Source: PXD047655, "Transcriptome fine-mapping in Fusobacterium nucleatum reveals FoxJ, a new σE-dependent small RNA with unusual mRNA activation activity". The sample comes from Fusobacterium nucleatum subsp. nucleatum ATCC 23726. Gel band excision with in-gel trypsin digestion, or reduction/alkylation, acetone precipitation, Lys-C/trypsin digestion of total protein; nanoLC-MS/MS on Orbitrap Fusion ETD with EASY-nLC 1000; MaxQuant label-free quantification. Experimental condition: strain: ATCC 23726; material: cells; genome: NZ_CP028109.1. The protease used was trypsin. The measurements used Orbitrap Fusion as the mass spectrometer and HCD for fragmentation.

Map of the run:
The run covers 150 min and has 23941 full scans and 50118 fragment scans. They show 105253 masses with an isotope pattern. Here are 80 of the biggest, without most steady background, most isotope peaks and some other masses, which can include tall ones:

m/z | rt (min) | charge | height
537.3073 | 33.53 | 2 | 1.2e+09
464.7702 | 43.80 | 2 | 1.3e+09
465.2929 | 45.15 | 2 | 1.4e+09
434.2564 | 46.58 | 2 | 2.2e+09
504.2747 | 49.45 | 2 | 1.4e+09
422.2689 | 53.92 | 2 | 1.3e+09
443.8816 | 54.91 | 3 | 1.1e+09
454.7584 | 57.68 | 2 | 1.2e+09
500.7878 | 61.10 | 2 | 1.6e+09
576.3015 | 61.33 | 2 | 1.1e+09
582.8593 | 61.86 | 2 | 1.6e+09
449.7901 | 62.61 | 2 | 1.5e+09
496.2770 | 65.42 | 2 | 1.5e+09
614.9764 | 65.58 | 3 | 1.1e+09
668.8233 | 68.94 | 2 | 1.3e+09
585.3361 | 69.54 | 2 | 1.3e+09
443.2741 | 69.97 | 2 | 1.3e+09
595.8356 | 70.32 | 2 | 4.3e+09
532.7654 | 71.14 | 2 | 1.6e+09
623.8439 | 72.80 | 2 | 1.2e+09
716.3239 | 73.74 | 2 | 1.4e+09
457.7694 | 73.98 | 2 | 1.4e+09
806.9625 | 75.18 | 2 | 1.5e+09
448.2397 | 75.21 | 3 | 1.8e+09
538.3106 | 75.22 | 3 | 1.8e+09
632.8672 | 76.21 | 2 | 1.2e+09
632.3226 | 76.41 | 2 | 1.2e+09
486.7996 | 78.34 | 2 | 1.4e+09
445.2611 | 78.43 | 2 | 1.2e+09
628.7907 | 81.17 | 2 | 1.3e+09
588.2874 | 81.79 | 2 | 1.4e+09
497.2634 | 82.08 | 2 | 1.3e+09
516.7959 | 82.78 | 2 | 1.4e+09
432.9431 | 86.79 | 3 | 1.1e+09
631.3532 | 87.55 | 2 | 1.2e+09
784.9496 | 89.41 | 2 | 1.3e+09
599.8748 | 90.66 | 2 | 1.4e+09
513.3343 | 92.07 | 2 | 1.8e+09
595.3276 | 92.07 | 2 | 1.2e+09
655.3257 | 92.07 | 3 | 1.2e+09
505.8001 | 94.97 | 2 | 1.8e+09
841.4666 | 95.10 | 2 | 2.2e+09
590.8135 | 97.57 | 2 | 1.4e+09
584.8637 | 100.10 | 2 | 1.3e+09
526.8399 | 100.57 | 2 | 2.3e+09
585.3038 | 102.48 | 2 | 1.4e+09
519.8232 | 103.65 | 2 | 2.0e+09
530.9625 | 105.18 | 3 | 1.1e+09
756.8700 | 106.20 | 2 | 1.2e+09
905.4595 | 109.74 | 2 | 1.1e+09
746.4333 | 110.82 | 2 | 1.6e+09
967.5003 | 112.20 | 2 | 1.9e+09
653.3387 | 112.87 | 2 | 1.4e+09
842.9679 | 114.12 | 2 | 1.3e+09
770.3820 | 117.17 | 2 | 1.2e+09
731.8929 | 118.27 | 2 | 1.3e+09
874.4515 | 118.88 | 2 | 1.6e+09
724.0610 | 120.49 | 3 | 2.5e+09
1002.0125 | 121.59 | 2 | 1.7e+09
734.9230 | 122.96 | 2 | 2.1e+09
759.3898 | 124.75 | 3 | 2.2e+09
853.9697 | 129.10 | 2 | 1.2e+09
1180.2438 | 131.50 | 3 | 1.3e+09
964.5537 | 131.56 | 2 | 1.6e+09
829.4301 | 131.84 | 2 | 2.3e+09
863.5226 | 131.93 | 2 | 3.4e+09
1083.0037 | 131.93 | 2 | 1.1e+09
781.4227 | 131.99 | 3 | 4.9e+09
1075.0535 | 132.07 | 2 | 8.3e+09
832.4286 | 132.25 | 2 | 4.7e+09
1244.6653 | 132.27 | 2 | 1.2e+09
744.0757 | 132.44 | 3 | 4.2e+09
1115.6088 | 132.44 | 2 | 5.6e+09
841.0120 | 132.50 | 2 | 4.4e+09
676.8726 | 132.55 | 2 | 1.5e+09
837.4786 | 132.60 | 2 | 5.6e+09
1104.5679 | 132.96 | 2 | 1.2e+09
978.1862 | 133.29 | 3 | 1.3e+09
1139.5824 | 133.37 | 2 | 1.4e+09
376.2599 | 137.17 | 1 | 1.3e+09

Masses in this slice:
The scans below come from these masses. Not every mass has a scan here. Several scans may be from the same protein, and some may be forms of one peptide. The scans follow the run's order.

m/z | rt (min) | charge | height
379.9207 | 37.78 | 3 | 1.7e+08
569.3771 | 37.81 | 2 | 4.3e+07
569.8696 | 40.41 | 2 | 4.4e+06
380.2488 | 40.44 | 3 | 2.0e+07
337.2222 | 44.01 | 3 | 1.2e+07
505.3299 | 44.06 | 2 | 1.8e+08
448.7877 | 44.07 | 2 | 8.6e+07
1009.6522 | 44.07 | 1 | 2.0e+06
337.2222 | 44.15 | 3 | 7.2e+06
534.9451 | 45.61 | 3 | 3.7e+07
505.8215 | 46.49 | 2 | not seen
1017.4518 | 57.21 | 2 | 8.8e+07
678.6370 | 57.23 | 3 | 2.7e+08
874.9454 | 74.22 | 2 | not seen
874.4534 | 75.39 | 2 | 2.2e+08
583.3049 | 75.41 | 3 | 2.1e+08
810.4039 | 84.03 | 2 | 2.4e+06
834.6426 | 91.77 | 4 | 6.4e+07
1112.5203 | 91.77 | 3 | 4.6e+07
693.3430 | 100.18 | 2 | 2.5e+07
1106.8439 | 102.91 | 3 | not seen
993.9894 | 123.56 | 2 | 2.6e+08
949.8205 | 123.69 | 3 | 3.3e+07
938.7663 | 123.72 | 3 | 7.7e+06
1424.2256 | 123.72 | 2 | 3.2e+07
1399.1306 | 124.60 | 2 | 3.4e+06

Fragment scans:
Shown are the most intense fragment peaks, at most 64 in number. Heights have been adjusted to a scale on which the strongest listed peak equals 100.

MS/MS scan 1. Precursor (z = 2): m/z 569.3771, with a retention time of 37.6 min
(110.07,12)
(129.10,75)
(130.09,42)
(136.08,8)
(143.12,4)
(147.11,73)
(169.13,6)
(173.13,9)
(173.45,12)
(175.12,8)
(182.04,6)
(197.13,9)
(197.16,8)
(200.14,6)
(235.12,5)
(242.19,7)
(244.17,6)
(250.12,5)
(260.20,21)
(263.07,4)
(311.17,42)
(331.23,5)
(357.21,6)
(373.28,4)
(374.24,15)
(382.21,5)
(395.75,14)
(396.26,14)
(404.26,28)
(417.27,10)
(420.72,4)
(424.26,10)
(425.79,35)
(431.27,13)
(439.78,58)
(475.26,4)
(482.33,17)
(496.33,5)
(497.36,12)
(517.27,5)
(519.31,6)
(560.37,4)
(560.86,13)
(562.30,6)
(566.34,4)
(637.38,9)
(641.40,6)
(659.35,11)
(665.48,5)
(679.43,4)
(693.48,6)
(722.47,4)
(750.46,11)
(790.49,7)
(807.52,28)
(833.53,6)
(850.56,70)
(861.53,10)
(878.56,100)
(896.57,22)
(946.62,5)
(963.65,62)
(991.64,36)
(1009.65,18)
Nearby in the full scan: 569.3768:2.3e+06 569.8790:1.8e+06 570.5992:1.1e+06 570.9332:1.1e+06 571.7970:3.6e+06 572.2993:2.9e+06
Leading candidate: KIVRPVNAIK
Certainty: high
Lower-ranked matches: none
Protein: Pyruvate synthase (nifJ, D5RD18)
Explained peaks: 129.10: y1-H2O; 130.09: y1-NH3; 147.11: y1; 169.13: PV-CO internal; 197.13: PV internal; 242.19: b2; 260.20: y2; 311.17: PVN internal; 331.23: y3; 382.21: PVNA internal; 395.75: b7-NH3(2+); 404.26: b7(2+); 431.27: b8-NH3(2+); 439.78: b8(2+); 496.33: b9(2+); 497.36: b4; 560.37: parent-H2O(2+); 560.86: parent-NH3(2+); 641.40: y6; 665.48: a6; 693.48: b6; 790.49: b7-NH3; 807.52: b7; 850.56: a8; 861.53: b8-NH3; 878.56: b8; 896.57: y8; 963.65: a9; 991.64: b9; 1009.65: y9

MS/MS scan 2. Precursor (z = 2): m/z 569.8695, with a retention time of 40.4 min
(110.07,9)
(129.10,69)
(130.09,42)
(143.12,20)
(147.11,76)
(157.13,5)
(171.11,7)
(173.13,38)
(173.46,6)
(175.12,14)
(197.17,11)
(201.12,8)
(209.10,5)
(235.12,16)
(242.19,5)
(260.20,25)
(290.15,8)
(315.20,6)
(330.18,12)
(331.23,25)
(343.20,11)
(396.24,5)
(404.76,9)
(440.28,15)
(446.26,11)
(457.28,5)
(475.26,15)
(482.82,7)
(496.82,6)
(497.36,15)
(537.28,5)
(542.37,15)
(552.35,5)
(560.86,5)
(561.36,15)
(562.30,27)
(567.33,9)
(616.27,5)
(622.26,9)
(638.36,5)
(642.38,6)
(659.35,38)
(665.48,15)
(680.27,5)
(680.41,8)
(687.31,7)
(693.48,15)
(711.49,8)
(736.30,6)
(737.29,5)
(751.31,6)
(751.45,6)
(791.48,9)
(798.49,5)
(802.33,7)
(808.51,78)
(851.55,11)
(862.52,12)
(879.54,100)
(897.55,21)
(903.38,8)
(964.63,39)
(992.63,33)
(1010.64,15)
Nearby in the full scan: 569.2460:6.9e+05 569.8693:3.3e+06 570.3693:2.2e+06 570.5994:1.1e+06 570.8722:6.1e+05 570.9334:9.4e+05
Relative to scan 1, the neutral mass is about 0.98 Da heavier. Recurring here: scan 1's b2, b4, b6, y1, y2 and y3. Moved by the same mass, divided by the ion's charge: scan 1's b7 to 808.51, b7(2+) to 404.76, b8 to 879.54, b8(2+) to 440.28, b9 to 992.63.
Leading candidate: KIVRPVN(deam)AIK
Certainty: high
Lower-ranked matches: none
Protein: Pyruvate synthase (nifJ, D5RD18)
Explained peaks: 129.10: y1-H2O; 130.09: y1-NH3; 147.11: y1; 242.19: b2; 260.20: y2; 331.23: y3; 396.24: b7-NH3(2+); 404.76: b7(2+); 440.28: b8(2+); 446.26: y4; 496.82: b9(2+); 497.36: b4; 560.86: parent-H2O(2+); 561.36: parent-NH3(2+); 642.38: y6; 665.48: a6; 693.48: b6; 791.48: b7-NH3; 798.49: y7; 808.51: b7; 851.55: a8; 862.52: b8-NH3; 879.54: b8; 897.55: y8; 964.63: a9; 992.63: b9; 1010.64: y9

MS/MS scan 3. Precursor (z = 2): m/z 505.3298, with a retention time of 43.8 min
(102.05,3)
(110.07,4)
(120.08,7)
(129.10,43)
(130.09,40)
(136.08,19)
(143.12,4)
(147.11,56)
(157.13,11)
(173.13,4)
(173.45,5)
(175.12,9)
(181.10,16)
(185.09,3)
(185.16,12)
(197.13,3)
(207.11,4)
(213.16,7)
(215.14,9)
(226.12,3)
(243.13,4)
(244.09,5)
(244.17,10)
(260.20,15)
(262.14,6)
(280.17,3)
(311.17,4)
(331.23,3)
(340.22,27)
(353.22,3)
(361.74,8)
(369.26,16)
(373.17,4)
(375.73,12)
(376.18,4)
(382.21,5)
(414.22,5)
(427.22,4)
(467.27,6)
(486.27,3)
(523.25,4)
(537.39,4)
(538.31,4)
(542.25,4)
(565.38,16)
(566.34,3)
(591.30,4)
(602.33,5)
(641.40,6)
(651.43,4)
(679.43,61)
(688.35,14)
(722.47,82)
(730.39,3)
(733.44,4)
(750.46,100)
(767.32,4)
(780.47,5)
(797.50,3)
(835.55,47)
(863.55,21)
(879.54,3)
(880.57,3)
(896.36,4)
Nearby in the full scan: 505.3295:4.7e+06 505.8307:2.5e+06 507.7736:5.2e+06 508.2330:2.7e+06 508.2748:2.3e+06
Compared with scan 1, the neutral mass is about 128.09 Da lighter. The peaks in common include scan 1's y1, y2, y3 and y6. Shifted by that mass, divided by the ion's charge: scan 1's b4 to 369.26 (b3 here), b6 to 565.38 (b5 here), b7 to 679.43 (b6 here), b7(2+) to 340.22 (b6(2+) here), b8 to 750.46 (b7 here).
Leading candidate: IVRPVNAIK
Certainty: high
Lower-ranked matches: none
Protein: Pyruvate synthase (nifJ, D5RD18)
Explained peaks: 129.10: y1-H2O; 130.09: y1-NH3; 147.11: y1; 185.16: a2; 197.13: PV internal; 213.16: b2; 260.20: y2; 311.17: PVN internal; 331.23: y3; 340.22: b6(2+); 369.26: b3; 375.73: b7(2+); 382.21: PVNA internal; 467.27: RPVN internal; 537.39: a5; 565.38: b5; 641.40: y6; 651.43: a6; 679.43: b6; 722.47: a7; 733.44: b7-NH3; 750.46: b7; 780.47: y7-NH3; 797.50: y7; 835.55: a8; 863.55: b8; 879.54: y8-NH3

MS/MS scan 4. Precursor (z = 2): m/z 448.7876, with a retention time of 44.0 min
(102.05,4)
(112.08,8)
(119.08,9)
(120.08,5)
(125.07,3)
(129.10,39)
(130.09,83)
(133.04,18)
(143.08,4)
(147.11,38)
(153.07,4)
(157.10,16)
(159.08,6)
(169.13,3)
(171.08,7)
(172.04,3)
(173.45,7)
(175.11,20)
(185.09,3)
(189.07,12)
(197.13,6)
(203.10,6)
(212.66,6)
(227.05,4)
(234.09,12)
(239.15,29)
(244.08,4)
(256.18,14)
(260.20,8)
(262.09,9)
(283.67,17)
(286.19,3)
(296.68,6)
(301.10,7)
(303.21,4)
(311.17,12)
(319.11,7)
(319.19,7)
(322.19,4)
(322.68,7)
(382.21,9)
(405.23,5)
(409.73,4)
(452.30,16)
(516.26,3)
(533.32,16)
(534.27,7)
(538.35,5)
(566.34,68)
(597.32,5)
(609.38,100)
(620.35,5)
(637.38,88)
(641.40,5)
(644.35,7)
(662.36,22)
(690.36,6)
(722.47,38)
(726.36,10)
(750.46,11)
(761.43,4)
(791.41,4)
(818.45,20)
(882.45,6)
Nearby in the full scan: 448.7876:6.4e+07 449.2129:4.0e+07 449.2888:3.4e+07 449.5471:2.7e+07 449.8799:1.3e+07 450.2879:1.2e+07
Compared with scan 3, this peptide measures about 113.08 Da lighter. The two peak together, so the shorter may have broken off the longer in the ion source. Recurring here: that scan's y1, y2 and y6. Moved by the same mass, divided by the ion's charge: scan 3's b3 to 256.18 (b2 here), b5 to 452.30 (b4 here), b6 to 566.34 (b5 here), b6(2+) to 283.67 (b5(2+) here), b7 to 637.38 (b6 here).
Leading candidate: VRPVNAIK
Certainty: fairly high
Lower-ranked matches: none
Protein: Pyruvate synthase (nifJ, D5RD18)
Explained peaks: 129.10: y1-H2O; 130.09: y1-NH3; 147.11: y1; 169.13: PV-CO internal; 197.13: PV internal; 239.15: b2-NH3; 256.18: b2; 260.20: y2; 283.67: b5(2+); 311.17: PVN internal; 319.19: b6(2+); 382.21: PVNA internal; 452.30: b4; 538.35: a5; 566.34: b5; 609.38: a6; 620.35: b6-NH3; 637.38: b6; 641.40: y6; 722.47: a7; 750.46: b7

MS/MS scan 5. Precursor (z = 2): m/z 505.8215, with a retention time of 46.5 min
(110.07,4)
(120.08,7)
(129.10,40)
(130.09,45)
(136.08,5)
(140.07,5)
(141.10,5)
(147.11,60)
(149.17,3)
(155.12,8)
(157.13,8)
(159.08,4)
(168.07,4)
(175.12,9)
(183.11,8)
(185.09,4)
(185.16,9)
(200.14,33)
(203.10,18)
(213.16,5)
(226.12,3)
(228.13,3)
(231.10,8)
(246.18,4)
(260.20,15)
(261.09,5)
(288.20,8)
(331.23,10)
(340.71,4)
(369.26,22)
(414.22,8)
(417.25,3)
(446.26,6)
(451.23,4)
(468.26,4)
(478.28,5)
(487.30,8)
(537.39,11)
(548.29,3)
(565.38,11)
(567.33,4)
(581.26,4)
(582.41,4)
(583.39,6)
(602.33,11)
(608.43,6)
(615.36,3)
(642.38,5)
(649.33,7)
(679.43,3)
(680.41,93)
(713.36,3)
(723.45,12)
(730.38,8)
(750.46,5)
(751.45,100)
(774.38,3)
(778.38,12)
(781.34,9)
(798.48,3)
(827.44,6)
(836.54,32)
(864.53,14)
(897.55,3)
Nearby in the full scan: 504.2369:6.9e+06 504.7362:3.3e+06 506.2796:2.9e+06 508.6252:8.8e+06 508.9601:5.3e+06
Compared with scan 3, the neutral mass is about 0.98 Da heavier. Shared peaks include scan 3's b2, b3, b5, y1, y2 and y3. Moved by the same mass, divided by the ion's charge: that scan's b6 to 680.41, b6(2+) to 340.71, b7 to 751.45, b8 to 864.53, y6 to 642.38.
Leading candidate: IVRPVN(deam)AIK
Certainty: high
Lower-ranked matches: none
Protein: Pyruvate synthase (nifJ, D5RD18)
Explained peaks: 129.10: y1-H2O; 130.09: y1-NH3; 147.11: y1; 185.16: a2; 213.16: b2; 260.20: y2; 331.23: y3; 340.71: b6(2+); 369.26: b3; 446.26: y4; 468.26: RPVN(deam) internal; 537.39: a5; 565.38: b5; 642.38: y6; 680.41: b6; 723.45: a7; 751.45: b7; 798.48: y7; 836.54: a8; 864.53: b8; 897.55: y8

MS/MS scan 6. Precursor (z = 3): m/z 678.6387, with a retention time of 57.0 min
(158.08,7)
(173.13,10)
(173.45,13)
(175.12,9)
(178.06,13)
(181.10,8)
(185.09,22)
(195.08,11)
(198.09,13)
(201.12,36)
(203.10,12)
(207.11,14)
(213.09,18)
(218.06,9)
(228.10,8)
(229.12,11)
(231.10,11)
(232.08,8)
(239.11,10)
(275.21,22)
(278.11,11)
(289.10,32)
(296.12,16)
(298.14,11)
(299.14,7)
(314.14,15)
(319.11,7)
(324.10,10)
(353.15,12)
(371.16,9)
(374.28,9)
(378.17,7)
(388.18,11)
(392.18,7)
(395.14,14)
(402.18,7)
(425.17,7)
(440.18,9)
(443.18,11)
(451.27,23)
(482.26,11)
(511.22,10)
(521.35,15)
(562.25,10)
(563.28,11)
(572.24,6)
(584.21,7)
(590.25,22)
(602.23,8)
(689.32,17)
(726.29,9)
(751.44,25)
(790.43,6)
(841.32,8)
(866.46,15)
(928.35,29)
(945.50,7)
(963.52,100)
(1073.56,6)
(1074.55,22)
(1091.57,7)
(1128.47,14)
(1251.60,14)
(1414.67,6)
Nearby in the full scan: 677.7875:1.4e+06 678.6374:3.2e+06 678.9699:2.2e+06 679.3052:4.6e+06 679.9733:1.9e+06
Leading candidate: ETTGC(cam)AYC(cam)QPDTEFVKK
Certainty: high
Lower-ranked matches: none
Protein: Pyruvate synthase (nifJ, D5RD18)
Explained peaks: 203.10: a2; 213.09: b2-H2O; 231.10: b2; 275.21: y2; 289.10: GC(cam)A internal; 314.14: b3-H2O; 319.11: TGC(cam) internal; 371.16: b4-H2O; 374.28: y3; 378.17: TEF internal; 395.14: C(cam)AY internal; 443.18: PDTE internal; 482.26: y8(2+); 521.35: y4; 590.25: PDTEF internal; 602.23: b6-H2O; 689.32: PDTEFV internal; 751.44: y6; 866.46: y7; 945.50: y8-H2O; 963.52: y8; 1073.56: y9-H2O; 1074.55: y9-NH3; 1091.57: y9; 1251.60: y10; 1414.67: y11

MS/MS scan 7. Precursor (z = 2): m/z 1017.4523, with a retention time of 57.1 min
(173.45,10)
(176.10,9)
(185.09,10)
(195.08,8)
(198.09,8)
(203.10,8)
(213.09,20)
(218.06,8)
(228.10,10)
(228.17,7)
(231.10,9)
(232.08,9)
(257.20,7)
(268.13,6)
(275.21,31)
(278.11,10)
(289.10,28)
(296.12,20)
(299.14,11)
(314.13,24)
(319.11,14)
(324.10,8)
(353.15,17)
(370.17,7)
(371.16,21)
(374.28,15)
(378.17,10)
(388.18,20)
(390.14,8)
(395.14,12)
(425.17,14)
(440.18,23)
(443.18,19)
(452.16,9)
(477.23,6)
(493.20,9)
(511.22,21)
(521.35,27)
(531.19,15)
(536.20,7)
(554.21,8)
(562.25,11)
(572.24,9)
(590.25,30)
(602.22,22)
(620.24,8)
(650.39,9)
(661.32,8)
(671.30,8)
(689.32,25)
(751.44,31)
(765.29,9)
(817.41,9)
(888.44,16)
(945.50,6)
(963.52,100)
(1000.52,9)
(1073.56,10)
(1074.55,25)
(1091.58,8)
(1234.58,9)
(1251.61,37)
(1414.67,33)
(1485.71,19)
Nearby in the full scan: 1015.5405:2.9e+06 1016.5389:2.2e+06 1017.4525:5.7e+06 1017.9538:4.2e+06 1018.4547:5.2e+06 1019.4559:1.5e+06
Same neutral mass as scan 6, in a different charge state and at about the same time. Recurring here: scan 6's y2, y3, y4, y6, y8, y9, y10 and y11.
Leading candidate: ETTGC(cam)AYC(cam)QPDTEFVKK
Certainty: high
Lower-ranked matches: none
Protein: Pyruvate synthase (nifJ, D5RD18)
Explained peaks: 203.10: a2; 213.09: b2-H2O; 218.06: GC(cam) internal; 228.17: VK internal; 231.10: b2; 232.08: C(cam)A internal; 257.20: y2-H2O; 275.21: y2; 289.10: C(cam)Q internal; 314.13: b3-H2O; 319.11: TGC(cam) internal; 324.10: YC(cam) internal; 371.16: b4-H2O; 374.28: y3; 378.17: TEF internal; 390.14: TGC(cam)A internal; 395.14: C(cam)AY internal; 443.18: PDTE internal; 452.16: YC(cam)Q internal; 477.23: TEFV internal; 521.35: y4; 531.19: b5-H2O; 590.25: PDTEF internal; 602.22: b6-H2O; 620.24: b6; 650.39: y5; 689.32: PDTEFV internal; 751.44: y6; 765.29: b7-H2O; 945.50: y8-H2O; 963.52: y8; 1073.56: y9-H2O; 1074.55: y9-NH3; 1091.58: y9; 1234.58: y10-NH3; 1251.61: y10; 1414.67: y11; 1485.71: y12

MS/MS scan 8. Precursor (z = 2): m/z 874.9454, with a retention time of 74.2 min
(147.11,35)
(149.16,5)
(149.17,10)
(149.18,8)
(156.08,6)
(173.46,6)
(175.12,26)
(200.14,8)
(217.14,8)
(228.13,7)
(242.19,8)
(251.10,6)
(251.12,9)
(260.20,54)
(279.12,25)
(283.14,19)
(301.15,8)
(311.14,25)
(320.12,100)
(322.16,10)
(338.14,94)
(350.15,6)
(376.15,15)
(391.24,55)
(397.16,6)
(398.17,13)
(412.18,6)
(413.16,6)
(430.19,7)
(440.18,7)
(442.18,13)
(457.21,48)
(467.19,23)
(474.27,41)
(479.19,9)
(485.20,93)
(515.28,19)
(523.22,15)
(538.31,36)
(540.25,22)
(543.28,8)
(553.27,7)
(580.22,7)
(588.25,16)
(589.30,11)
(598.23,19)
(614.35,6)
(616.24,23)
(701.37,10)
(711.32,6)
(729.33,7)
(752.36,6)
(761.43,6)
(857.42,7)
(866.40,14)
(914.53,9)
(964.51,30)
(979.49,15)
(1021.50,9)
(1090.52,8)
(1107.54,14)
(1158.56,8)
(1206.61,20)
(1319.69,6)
Leading candidate: KGDEIVQLNYN(deam)AIDR
Certainty: high
Lower-ranked matches: none
Protein: Pyruvate synthase (nifJ, D5RD18)
Explained peaks: 175.12: y1; 283.14: b3-H2O; 301.15: b3; 412.18: b4-H2O; 413.16: b4-NH3; 430.19: b4; 474.27: y4; 515.28: a5; 543.28: b5; 589.30: y5; 752.36: y6; 866.40: y7; 979.49: y8; 1090.52: y9-NH3; 1107.54: y9; 1206.61: y10; 1319.69: y11

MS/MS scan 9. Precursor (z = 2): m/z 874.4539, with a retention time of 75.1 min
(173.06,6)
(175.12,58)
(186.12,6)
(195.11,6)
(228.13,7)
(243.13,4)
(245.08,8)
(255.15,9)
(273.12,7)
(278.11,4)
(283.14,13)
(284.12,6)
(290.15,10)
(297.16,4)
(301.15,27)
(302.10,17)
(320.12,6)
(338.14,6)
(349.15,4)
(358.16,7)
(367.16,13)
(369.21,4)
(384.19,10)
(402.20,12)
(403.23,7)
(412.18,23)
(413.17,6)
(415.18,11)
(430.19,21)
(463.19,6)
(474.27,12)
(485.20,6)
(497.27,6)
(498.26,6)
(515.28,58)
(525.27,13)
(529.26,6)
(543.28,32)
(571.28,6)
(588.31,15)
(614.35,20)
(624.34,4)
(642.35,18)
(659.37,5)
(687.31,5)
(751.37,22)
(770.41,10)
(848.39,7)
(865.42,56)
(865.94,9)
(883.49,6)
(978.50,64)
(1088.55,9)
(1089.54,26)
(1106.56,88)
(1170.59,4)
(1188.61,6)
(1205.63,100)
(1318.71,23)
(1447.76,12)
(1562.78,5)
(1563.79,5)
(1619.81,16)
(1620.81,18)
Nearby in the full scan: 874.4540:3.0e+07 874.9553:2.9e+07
Relative to scan 8, this peptide measures about 0.98 Da lighter. Recurring here: that scan's b3, b4, b5, y1 and y4. Shifted by that mass: that scan's y5 to 588.31, y6 to 751.37, y7 to 865.42, y8 to 978.50, y9 to 1106.56.
Leading candidate: KGDEIVQLNYNAIDR
Certainty: high
Lower-ranked matches: none
Protein: Pyruvate synthase (nifJ, D5RD18)
Explained peaks: 173.06: GD internal; 175.12: y1; 186.12: b2; 228.13: VQ internal; 243.13: EI internal; 245.08: DE internal; 273.12: y2-NH3; 278.11: NY internal; 283.14: b3-H2O; 284.12: b3-NH3; 290.15: y2; 301.15: b3; 302.10: GDE internal; 349.15: YNA internal; 358.16: DEI internal; 402.20: a4; 403.23: y3; 412.18: b4-H2O; 413.17: b4-NH3; 415.18: GDEI internal; 430.19: b4; 463.19: NYNA internal; 474.27: y4; 515.28: a5; 525.27: b5-H2O; 543.28: b5; 571.28: y5-NH3; 588.31: y5; 614.35: a6; 624.34: b6-H2O; 642.35: b6; 751.37: y6; 770.41: b7; 848.39: y7-NH3; 865.42: y7; 865.94: parent-NH3(2+); 883.49: b8; 978.50: y8; 1088.55: y9-H2O; 1089.54: y9-NH3; 1106.56: y9; 1188.61: y10-NH3; 1205.63: y10; 1318.71: y11; 1447.76: y12; 1562.78: y13; 1563.79: y13 isotope; 1619.81: y14; 1620.81: y14 isotope

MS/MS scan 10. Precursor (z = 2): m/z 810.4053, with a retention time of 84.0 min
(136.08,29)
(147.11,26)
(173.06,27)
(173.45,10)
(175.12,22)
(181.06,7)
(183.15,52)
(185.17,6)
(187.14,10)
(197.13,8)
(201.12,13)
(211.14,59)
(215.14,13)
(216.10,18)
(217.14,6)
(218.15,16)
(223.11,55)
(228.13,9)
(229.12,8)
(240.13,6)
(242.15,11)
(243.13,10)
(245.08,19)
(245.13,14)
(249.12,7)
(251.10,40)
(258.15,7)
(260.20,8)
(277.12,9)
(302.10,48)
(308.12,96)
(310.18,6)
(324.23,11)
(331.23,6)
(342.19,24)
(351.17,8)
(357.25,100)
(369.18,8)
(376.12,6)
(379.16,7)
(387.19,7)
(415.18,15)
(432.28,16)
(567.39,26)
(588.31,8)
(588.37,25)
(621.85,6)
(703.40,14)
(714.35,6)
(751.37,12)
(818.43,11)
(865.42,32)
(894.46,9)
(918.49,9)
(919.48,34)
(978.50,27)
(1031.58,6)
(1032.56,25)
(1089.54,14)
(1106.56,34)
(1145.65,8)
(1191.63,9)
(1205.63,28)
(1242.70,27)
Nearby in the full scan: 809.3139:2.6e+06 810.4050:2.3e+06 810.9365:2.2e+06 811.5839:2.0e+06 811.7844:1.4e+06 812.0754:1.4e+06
Against scan 9, the neutral mass is about 128.10 Da lighter. The peaks in common include scan 9's y1, y5, y6, y7, y8, y9 and y10. Shifted by that mass: that scan's b3 to 173.06 (b2 here), b4 to 302.10 (b3 here), b5 to 415.18 (b4 here).
Leading candidate: GDEIVQLNYNAIDR
Certainty: high
Lower-ranked matches: none
Protein: Pyruvate synthase (nifJ, D5RD18)
Explained peaks: 136.08: imm. Y; 173.06: b2; 175.12: y1; 302.10: b3; 387.19: a4; 415.18: b4; 588.31: y5; 751.37: y6; 865.42: y7; 978.50: y8; 1089.54: y9-NH3; 1106.56: y9; 1205.63: y10

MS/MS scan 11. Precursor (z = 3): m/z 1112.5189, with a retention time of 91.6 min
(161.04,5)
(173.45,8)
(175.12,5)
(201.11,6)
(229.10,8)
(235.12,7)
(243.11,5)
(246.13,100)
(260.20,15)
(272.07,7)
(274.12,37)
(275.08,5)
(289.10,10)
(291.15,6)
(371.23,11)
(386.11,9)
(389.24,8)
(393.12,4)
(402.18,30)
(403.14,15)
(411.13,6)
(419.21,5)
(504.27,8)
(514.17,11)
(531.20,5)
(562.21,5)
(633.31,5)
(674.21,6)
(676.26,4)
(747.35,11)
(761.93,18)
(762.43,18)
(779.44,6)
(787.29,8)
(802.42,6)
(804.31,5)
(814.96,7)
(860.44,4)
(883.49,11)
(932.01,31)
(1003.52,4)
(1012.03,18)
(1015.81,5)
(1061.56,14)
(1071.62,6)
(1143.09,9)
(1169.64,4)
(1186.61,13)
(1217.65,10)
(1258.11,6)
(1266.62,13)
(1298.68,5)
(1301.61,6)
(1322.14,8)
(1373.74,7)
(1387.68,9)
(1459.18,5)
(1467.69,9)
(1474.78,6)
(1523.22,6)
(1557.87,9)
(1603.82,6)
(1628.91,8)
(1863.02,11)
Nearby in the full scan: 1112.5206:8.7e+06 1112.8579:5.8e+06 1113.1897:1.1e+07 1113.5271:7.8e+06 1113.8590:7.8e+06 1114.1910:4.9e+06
Leading candidate: C(cam)IQC(cam)NQC(cam)SYVC(cam)PHAAIRPFLINEDELK
Certainty: high
Lower-ranked matches: none
Protein: Pyruvate synthase (nifJ, D5RD18)
Explained peaks: 235.12: PH internal; 243.11: NQ internal; 246.13: a2; 260.20: y2; 274.12: b2; 275.08: C(cam)N internal; 289.10: QC(cam) internal; 371.23: y3-H2O; 389.24: y3; 393.12: C(cam)SY-H2O internal; 402.18: b3; 403.14: QC(cam)N internal; 411.13: C(cam)SY internal; 504.27: y4; 531.20: QC(cam)NQ internal; 562.21: b4; 633.31: y5; 676.26: b5; 747.35: y6; 779.44: y13(2+); 787.29: b6-NH3; 804.31: b6; 814.96: y14(2+); 860.44: y7; 883.49: y15(2+); 932.01: y16(2+); 1003.52: y17-NH3(2+); 1012.03: y17(2+); 1061.56: y18(2+); 1143.09: y19(2+); 1186.61: y20(2+); 1217.65: y10; 1258.11: y21-NH3(2+); 1266.62: y21(2+); 1322.14: y22-NH3(2+); 1373.74: y11; 1387.68: y23(2+); 1459.18: y24-NH3(2+); 1467.69: y24(2+); 1523.22: y25-NH3(2+); 1557.87: y13; 1628.91: y14; 1863.02: y16

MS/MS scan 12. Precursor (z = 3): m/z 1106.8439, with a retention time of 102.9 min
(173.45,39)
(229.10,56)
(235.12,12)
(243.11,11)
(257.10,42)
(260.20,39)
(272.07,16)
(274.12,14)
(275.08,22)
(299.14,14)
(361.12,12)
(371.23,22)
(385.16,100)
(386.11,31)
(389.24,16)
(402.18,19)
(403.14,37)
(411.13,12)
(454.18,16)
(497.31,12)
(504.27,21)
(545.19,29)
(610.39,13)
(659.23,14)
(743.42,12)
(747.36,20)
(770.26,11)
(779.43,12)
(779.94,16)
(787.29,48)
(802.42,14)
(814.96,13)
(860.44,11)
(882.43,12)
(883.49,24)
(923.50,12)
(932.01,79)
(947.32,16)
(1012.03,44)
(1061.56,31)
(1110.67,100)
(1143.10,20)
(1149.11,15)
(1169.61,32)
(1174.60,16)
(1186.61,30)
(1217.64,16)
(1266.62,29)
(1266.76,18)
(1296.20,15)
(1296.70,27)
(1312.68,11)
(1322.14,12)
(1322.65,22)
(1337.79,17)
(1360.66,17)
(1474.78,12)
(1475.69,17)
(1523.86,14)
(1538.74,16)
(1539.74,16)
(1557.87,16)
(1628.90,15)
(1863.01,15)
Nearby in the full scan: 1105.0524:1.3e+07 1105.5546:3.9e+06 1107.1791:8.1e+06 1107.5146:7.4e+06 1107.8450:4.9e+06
Relative to scan 11, this peptide measures about 17.03 Da lighter. Shared peaks include scan 11's y15(2+), y16, y16(2+), y17(2+), y18(2+), y19(2+), y20(2+) and y21(2+). Shifted by that mass: that scan's b2 to 257.10, b3 to 385.16, b4 to 545.19, b5 to 659.23, b6 to 787.29.
Leading candidate: C(pyrocam)IQC(cam)NQC(cam)SYVC(cam)PHAAIRPFLINEDELK
Certainty: medium
Lower-ranked matches: none
Protein: Pyruvate synthase (nifJ, D5RD18), if the peptide is right
Explained peaks: 229.10: a2; 235.12: PH internal; 243.11: NQ internal; 257.10: b2; 260.20: y2; 275.08: C(cam)N internal; 371.23: y3-H2O; 385.16: b3; 389.24: y3; 402.18: IQC(cam) internal; 403.14: QC(cam)N internal; 411.13: C(cam)SY internal; 504.27: y4; 545.19: b4; 659.23: b5; 747.36: y6; 770.26: b6-NH3; 779.43: y13(2+); 779.94: y13(2+) isotope; 787.29: b6; 814.96: y14(2+); 860.44: y7; 883.49: y15(2+); 923.50: y16-NH3(2+); 932.01: y16(2+); 947.32: b7; 1012.03: y17(2+); 1061.56: y18(2+); 1143.10: y19(2+); 1186.61: y20(2+); 1217.64: y10; 1266.62: y21(2+); 1322.14: y22-NH3(2+); 1322.65: y22-NH3(2+) isotope; 1557.87: y13; 1628.90: y14; 1863.01: y16

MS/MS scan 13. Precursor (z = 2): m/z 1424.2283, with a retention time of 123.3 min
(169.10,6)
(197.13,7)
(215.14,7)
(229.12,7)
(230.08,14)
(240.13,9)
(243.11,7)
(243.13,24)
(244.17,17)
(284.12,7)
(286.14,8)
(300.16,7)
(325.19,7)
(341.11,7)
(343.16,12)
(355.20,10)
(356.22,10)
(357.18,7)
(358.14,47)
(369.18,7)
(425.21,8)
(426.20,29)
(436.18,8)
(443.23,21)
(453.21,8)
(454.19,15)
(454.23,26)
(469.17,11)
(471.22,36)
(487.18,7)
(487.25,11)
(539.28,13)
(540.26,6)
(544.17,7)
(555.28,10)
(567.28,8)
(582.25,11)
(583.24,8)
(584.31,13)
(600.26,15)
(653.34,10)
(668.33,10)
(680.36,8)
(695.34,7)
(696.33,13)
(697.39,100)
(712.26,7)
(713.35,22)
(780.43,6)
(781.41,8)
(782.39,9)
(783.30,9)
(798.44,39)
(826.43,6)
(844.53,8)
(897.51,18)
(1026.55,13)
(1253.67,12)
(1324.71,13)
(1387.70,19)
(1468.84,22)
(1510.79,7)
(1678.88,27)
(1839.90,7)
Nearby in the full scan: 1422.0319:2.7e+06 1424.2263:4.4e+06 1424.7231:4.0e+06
Leading candidate: GANDIIEIEVDPAWANLEVTPLNEPK
Certainty: high
Lower-ranked matches: none
Protein: Pyruvate synthase (nifJ, D5RD18)
Explained peaks: 169.10: PA internal; 215.14: IE-CO internal; 229.12: DI internal; 230.08: ND internal; 243.11: b3; 243.13: IE internal; 244.17: y2; 284.12: DPA internal; 325.19: PLN internal; 341.11: b4-NH3; 343.16: NDI internal; 355.20: y3-H2O; 356.22: IIE internal; 357.18: NLE internal; 358.14: b4; 443.23: a5; 453.21: b5-H2O; 454.19: b5-NH3; 454.23: PLNE internal; 471.22: b5; 487.25: y4; 540.26: PAWAN internal; 567.28: b6-NH3; 584.31: b6; 653.34: PAWANL internal; 680.36: y6-NH3; 695.34: b7-H2O; 696.33: b7-NH3; 697.39: y6; 713.35: b7; 780.43: y7-H2O; 781.41: y7-NH3; 798.44: y7; 826.43: b8; 897.51: y8; 1026.55: y9; 1253.67: y11; 1324.71: y12; 1510.79: y13; 1678.88: y15

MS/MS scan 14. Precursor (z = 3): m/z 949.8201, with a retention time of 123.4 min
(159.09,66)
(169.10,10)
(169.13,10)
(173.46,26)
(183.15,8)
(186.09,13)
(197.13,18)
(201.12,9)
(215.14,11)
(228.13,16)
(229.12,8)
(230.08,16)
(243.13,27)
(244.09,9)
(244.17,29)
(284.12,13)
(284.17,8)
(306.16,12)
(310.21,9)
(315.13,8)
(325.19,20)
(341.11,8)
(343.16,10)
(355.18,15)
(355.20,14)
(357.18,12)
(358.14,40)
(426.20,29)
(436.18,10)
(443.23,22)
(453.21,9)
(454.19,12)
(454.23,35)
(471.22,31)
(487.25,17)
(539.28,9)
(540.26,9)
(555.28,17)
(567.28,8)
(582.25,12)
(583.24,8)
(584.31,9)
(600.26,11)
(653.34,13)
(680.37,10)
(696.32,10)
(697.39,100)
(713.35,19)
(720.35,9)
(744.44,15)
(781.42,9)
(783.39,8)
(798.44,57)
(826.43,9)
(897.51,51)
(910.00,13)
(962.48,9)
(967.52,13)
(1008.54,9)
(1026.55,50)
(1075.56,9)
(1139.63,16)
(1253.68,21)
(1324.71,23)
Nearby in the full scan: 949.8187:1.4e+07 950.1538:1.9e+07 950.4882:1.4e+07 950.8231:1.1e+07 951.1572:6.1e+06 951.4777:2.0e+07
The same neutral mass as scan 13, at another charge and at about the same time. The peaks in common include scan 13's y2, y4, y6, y7, y8, y9, y11 and y12.
Leading candidate: GANDIIEIEVDPAWANLEVTPLNEPK
Certainty: high
Lower-ranked matches: none
Protein: Pyruvate synthase (nifJ, D5RD18)
Explained peaks: 159.09: imm. W; 169.10: PA internal; 186.09: AN internal; 201.12: VT internal; 215.14: IE-CO internal; 228.13: NL internal; 229.12: DI internal; 230.08: ND internal; 243.13: IE internal; 244.09: NE internal; 244.17: y2; 284.12: DPA internal; 325.19: PLN internal; 341.11: b4-NH3; 343.16: NDI internal; 355.18: PAW internal; 355.20: y3-H2O; 357.18: NLE internal; 358.14: b4; 443.23: a5; 453.21: b5-H2O; 454.19: b5-NH3; 454.23: PLNE internal; 471.22: b5; 487.25: y4; 540.26: PAWAN internal; 567.28: b6-NH3; 584.31: b6; 653.34: PAWANL internal; 680.37: y6-NH3; 696.32: b7-NH3; 697.39: y6; 713.35: b7; 781.42: y7-NH3; 798.44: y7; 826.43: b8; 897.51: y8; 1008.54: y9-H2O; 1026.55: y9; 1139.63: y10; 1253.68: y11; 1324.71: y12

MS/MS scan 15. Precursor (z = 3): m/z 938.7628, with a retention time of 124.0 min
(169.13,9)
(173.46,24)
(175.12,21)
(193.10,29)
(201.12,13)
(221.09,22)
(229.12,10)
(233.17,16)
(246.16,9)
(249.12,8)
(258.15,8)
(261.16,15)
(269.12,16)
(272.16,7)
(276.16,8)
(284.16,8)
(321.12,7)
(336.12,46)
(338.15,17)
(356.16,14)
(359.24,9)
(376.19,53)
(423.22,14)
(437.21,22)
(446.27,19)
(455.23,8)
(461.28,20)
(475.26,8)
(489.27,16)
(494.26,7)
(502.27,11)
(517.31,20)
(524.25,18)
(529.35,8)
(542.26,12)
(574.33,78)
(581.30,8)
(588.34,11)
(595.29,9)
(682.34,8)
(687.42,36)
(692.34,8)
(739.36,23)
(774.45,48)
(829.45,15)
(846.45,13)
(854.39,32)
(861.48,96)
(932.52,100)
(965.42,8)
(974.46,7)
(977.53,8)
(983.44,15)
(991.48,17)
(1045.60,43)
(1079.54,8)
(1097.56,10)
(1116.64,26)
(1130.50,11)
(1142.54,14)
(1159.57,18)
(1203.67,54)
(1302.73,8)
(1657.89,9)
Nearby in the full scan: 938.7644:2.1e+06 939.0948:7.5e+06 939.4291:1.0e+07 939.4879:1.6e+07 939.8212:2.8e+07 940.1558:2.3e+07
Leading candidate: GYDLPVSAFLGYEDGTFENGTSAFEK
Certainty: fairly high
Lower-ranked matches: none
Protein: Pyruvate synthase (nifJ, D5RD18)
Explained peaks: 193.10: a2; 221.09: b2; 258.15: y2-H2O; 276.16: y2; 336.12: b3; 423.22: y3; 494.26: y4; 581.30: y5; 682.34: y6; 739.36: y7; 965.42: y9-NH3
Another precursor seems to contribute: FLDIVDSNSPAPGGGSVSALASSLGASLAR [z=3] - 175.12: y1; 246.16: y2; 261.16: b2; 359.24: y3; 376.19: b3; 446.27: y4; 489.27: b4; 517.31: y5; 574.33: y6; 588.34: b5; 687.42: y7; 774.45: y8; 861.48: y9; 932.52: y10; 991.48: b9; 1045.60: y11; 1116.64: y12; 1159.57: b11; 1203.67: y13; 1302.73: y14; 1657.89: y19

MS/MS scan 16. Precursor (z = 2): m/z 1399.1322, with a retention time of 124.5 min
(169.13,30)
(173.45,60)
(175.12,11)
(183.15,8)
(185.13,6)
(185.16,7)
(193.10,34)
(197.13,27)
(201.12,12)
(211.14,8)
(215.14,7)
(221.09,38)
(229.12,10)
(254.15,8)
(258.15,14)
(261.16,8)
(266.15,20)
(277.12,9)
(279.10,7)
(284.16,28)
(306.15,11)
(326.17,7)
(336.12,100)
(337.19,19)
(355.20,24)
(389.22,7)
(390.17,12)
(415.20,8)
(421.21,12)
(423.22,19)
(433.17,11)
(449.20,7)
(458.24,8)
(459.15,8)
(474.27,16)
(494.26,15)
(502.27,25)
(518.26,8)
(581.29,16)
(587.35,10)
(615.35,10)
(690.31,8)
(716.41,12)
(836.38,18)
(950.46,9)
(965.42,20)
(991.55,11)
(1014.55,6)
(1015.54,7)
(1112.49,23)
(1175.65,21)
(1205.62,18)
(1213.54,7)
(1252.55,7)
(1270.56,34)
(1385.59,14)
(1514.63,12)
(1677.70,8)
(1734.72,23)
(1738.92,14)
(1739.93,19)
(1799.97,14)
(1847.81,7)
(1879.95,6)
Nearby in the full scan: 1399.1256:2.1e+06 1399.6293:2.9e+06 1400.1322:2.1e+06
Relative to scan 15, the neutral mass is about 17.02 Da lighter. The peaks in common include scan 15's b2, b3, y3, y4 and y5.
Leading candidate: GYDLPVSAFLGYEDGTFEN(-nh3)GTSAFEK
Certainty: medium
Lower-ranked matches: none
Protein: Pyruvate synthase (nifJ, D5RD18), if the peptide is right
Explained peaks: 169.13: PV-CO internal; 183.15: LP-CO internal; 193.10: a2; 197.13: PV internal; 201.12: DL-CO internal; 211.14: LP internal; 221.09: b2; 229.12: DL internal; 258.15: y2-H2O; 261.16: FL internal; 266.15: PVS-H2O internal; 277.12: FE internal; 279.10: YD internal; 284.16: PVS internal; 306.15: SAF internal; 326.17: DLP internal; 336.12: b3; 355.20: PVSA internal; 389.22: AFLG internal; 421.21: a4; 423.22: y3; 449.20: b4; 494.26: y4; 502.27: PVSAF internal; 581.29: y5; 615.35: PVSAFL internal; 836.38: y8; 950.46: b9; 965.42: y9; 1112.49: y10; 1213.54: y11; 1252.55: y12-H2O; 1270.56: y12; 1385.59: y13; 1514.63: y14; 1677.70: y15; 1734.72: y16; 1847.81: y17

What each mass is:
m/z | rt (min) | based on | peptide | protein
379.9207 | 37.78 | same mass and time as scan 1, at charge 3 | KIVRPVNAIK | nifJ
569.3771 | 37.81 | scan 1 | KIVRPVNAIK | nifJ
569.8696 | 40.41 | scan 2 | KIVRPVN(deam)AIK | nifJ
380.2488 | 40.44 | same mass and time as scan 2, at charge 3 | KIVRPVN(deam)AIK | nifJ
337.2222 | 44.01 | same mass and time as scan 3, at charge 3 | IVRPVNAIK | nifJ
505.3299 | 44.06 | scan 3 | IVRPVNAIK | nifJ
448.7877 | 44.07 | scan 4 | VRPVNAIK | nifJ
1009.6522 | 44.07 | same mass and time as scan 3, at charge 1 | IVRPVNAIK | nifJ
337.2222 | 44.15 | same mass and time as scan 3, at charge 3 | IVRPVNAIK | nifJ
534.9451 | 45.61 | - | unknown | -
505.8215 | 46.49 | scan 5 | IVRPVN(deam)AIK | nifJ
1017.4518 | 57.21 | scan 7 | ETTGC(cam)AYC(cam)QPDTEFVKK | nifJ
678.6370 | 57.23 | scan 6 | ETTGC(cam)AYC(cam)QPDTEFVKK | nifJ
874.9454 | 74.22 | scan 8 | KGDEIVQLNYN(deam)AIDR | nifJ
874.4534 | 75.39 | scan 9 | KGDEIVQLNYNAIDR | nifJ
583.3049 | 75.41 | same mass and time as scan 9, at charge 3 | KGDEIVQLNYNAIDR | nifJ
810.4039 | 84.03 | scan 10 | GDEIVQLNYNAIDR | nifJ
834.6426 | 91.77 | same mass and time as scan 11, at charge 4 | C(cam)IQC(cam)NQC(cam)SYVC(cam)PHAAIRPFLINEDELK | nifJ
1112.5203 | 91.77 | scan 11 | C(cam)IQC(cam)NQC(cam)SYVC(cam)PHAAIRPFLINEDELK | nifJ
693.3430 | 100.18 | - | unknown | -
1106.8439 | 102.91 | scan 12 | C(pyrocam)IQC(cam)NQC(cam)SYVC(cam)PHAAIRPFLINEDELK (uncertain) | nifJ, if the peptide is right
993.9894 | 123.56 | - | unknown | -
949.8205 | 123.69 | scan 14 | GANDIIEIEVDPAWANLEVTPLNEPK | nifJ
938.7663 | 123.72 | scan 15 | GYDLPVSAFLGYEDGTFENGTSAFEK | nifJ
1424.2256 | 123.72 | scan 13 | GANDIIEIEVDPAWANLEVTPLNEPK | nifJ
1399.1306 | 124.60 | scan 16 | GYDLPVSAFLGYEDGTFEN(-nh3)GTSAFEK (uncertain) | nifJ, if the peptide is right

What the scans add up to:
- Scans 1, 2, 3, 4, 5, 6, 7, 8, 9, 10, 11, 13, 14 and 15: 9 peptides of Pyruvate synthase (nifJ, D5RD18). These scans cover residues 592-684 and 699-725 of its 1188 residues. Scans 12 and 16 may belong here too.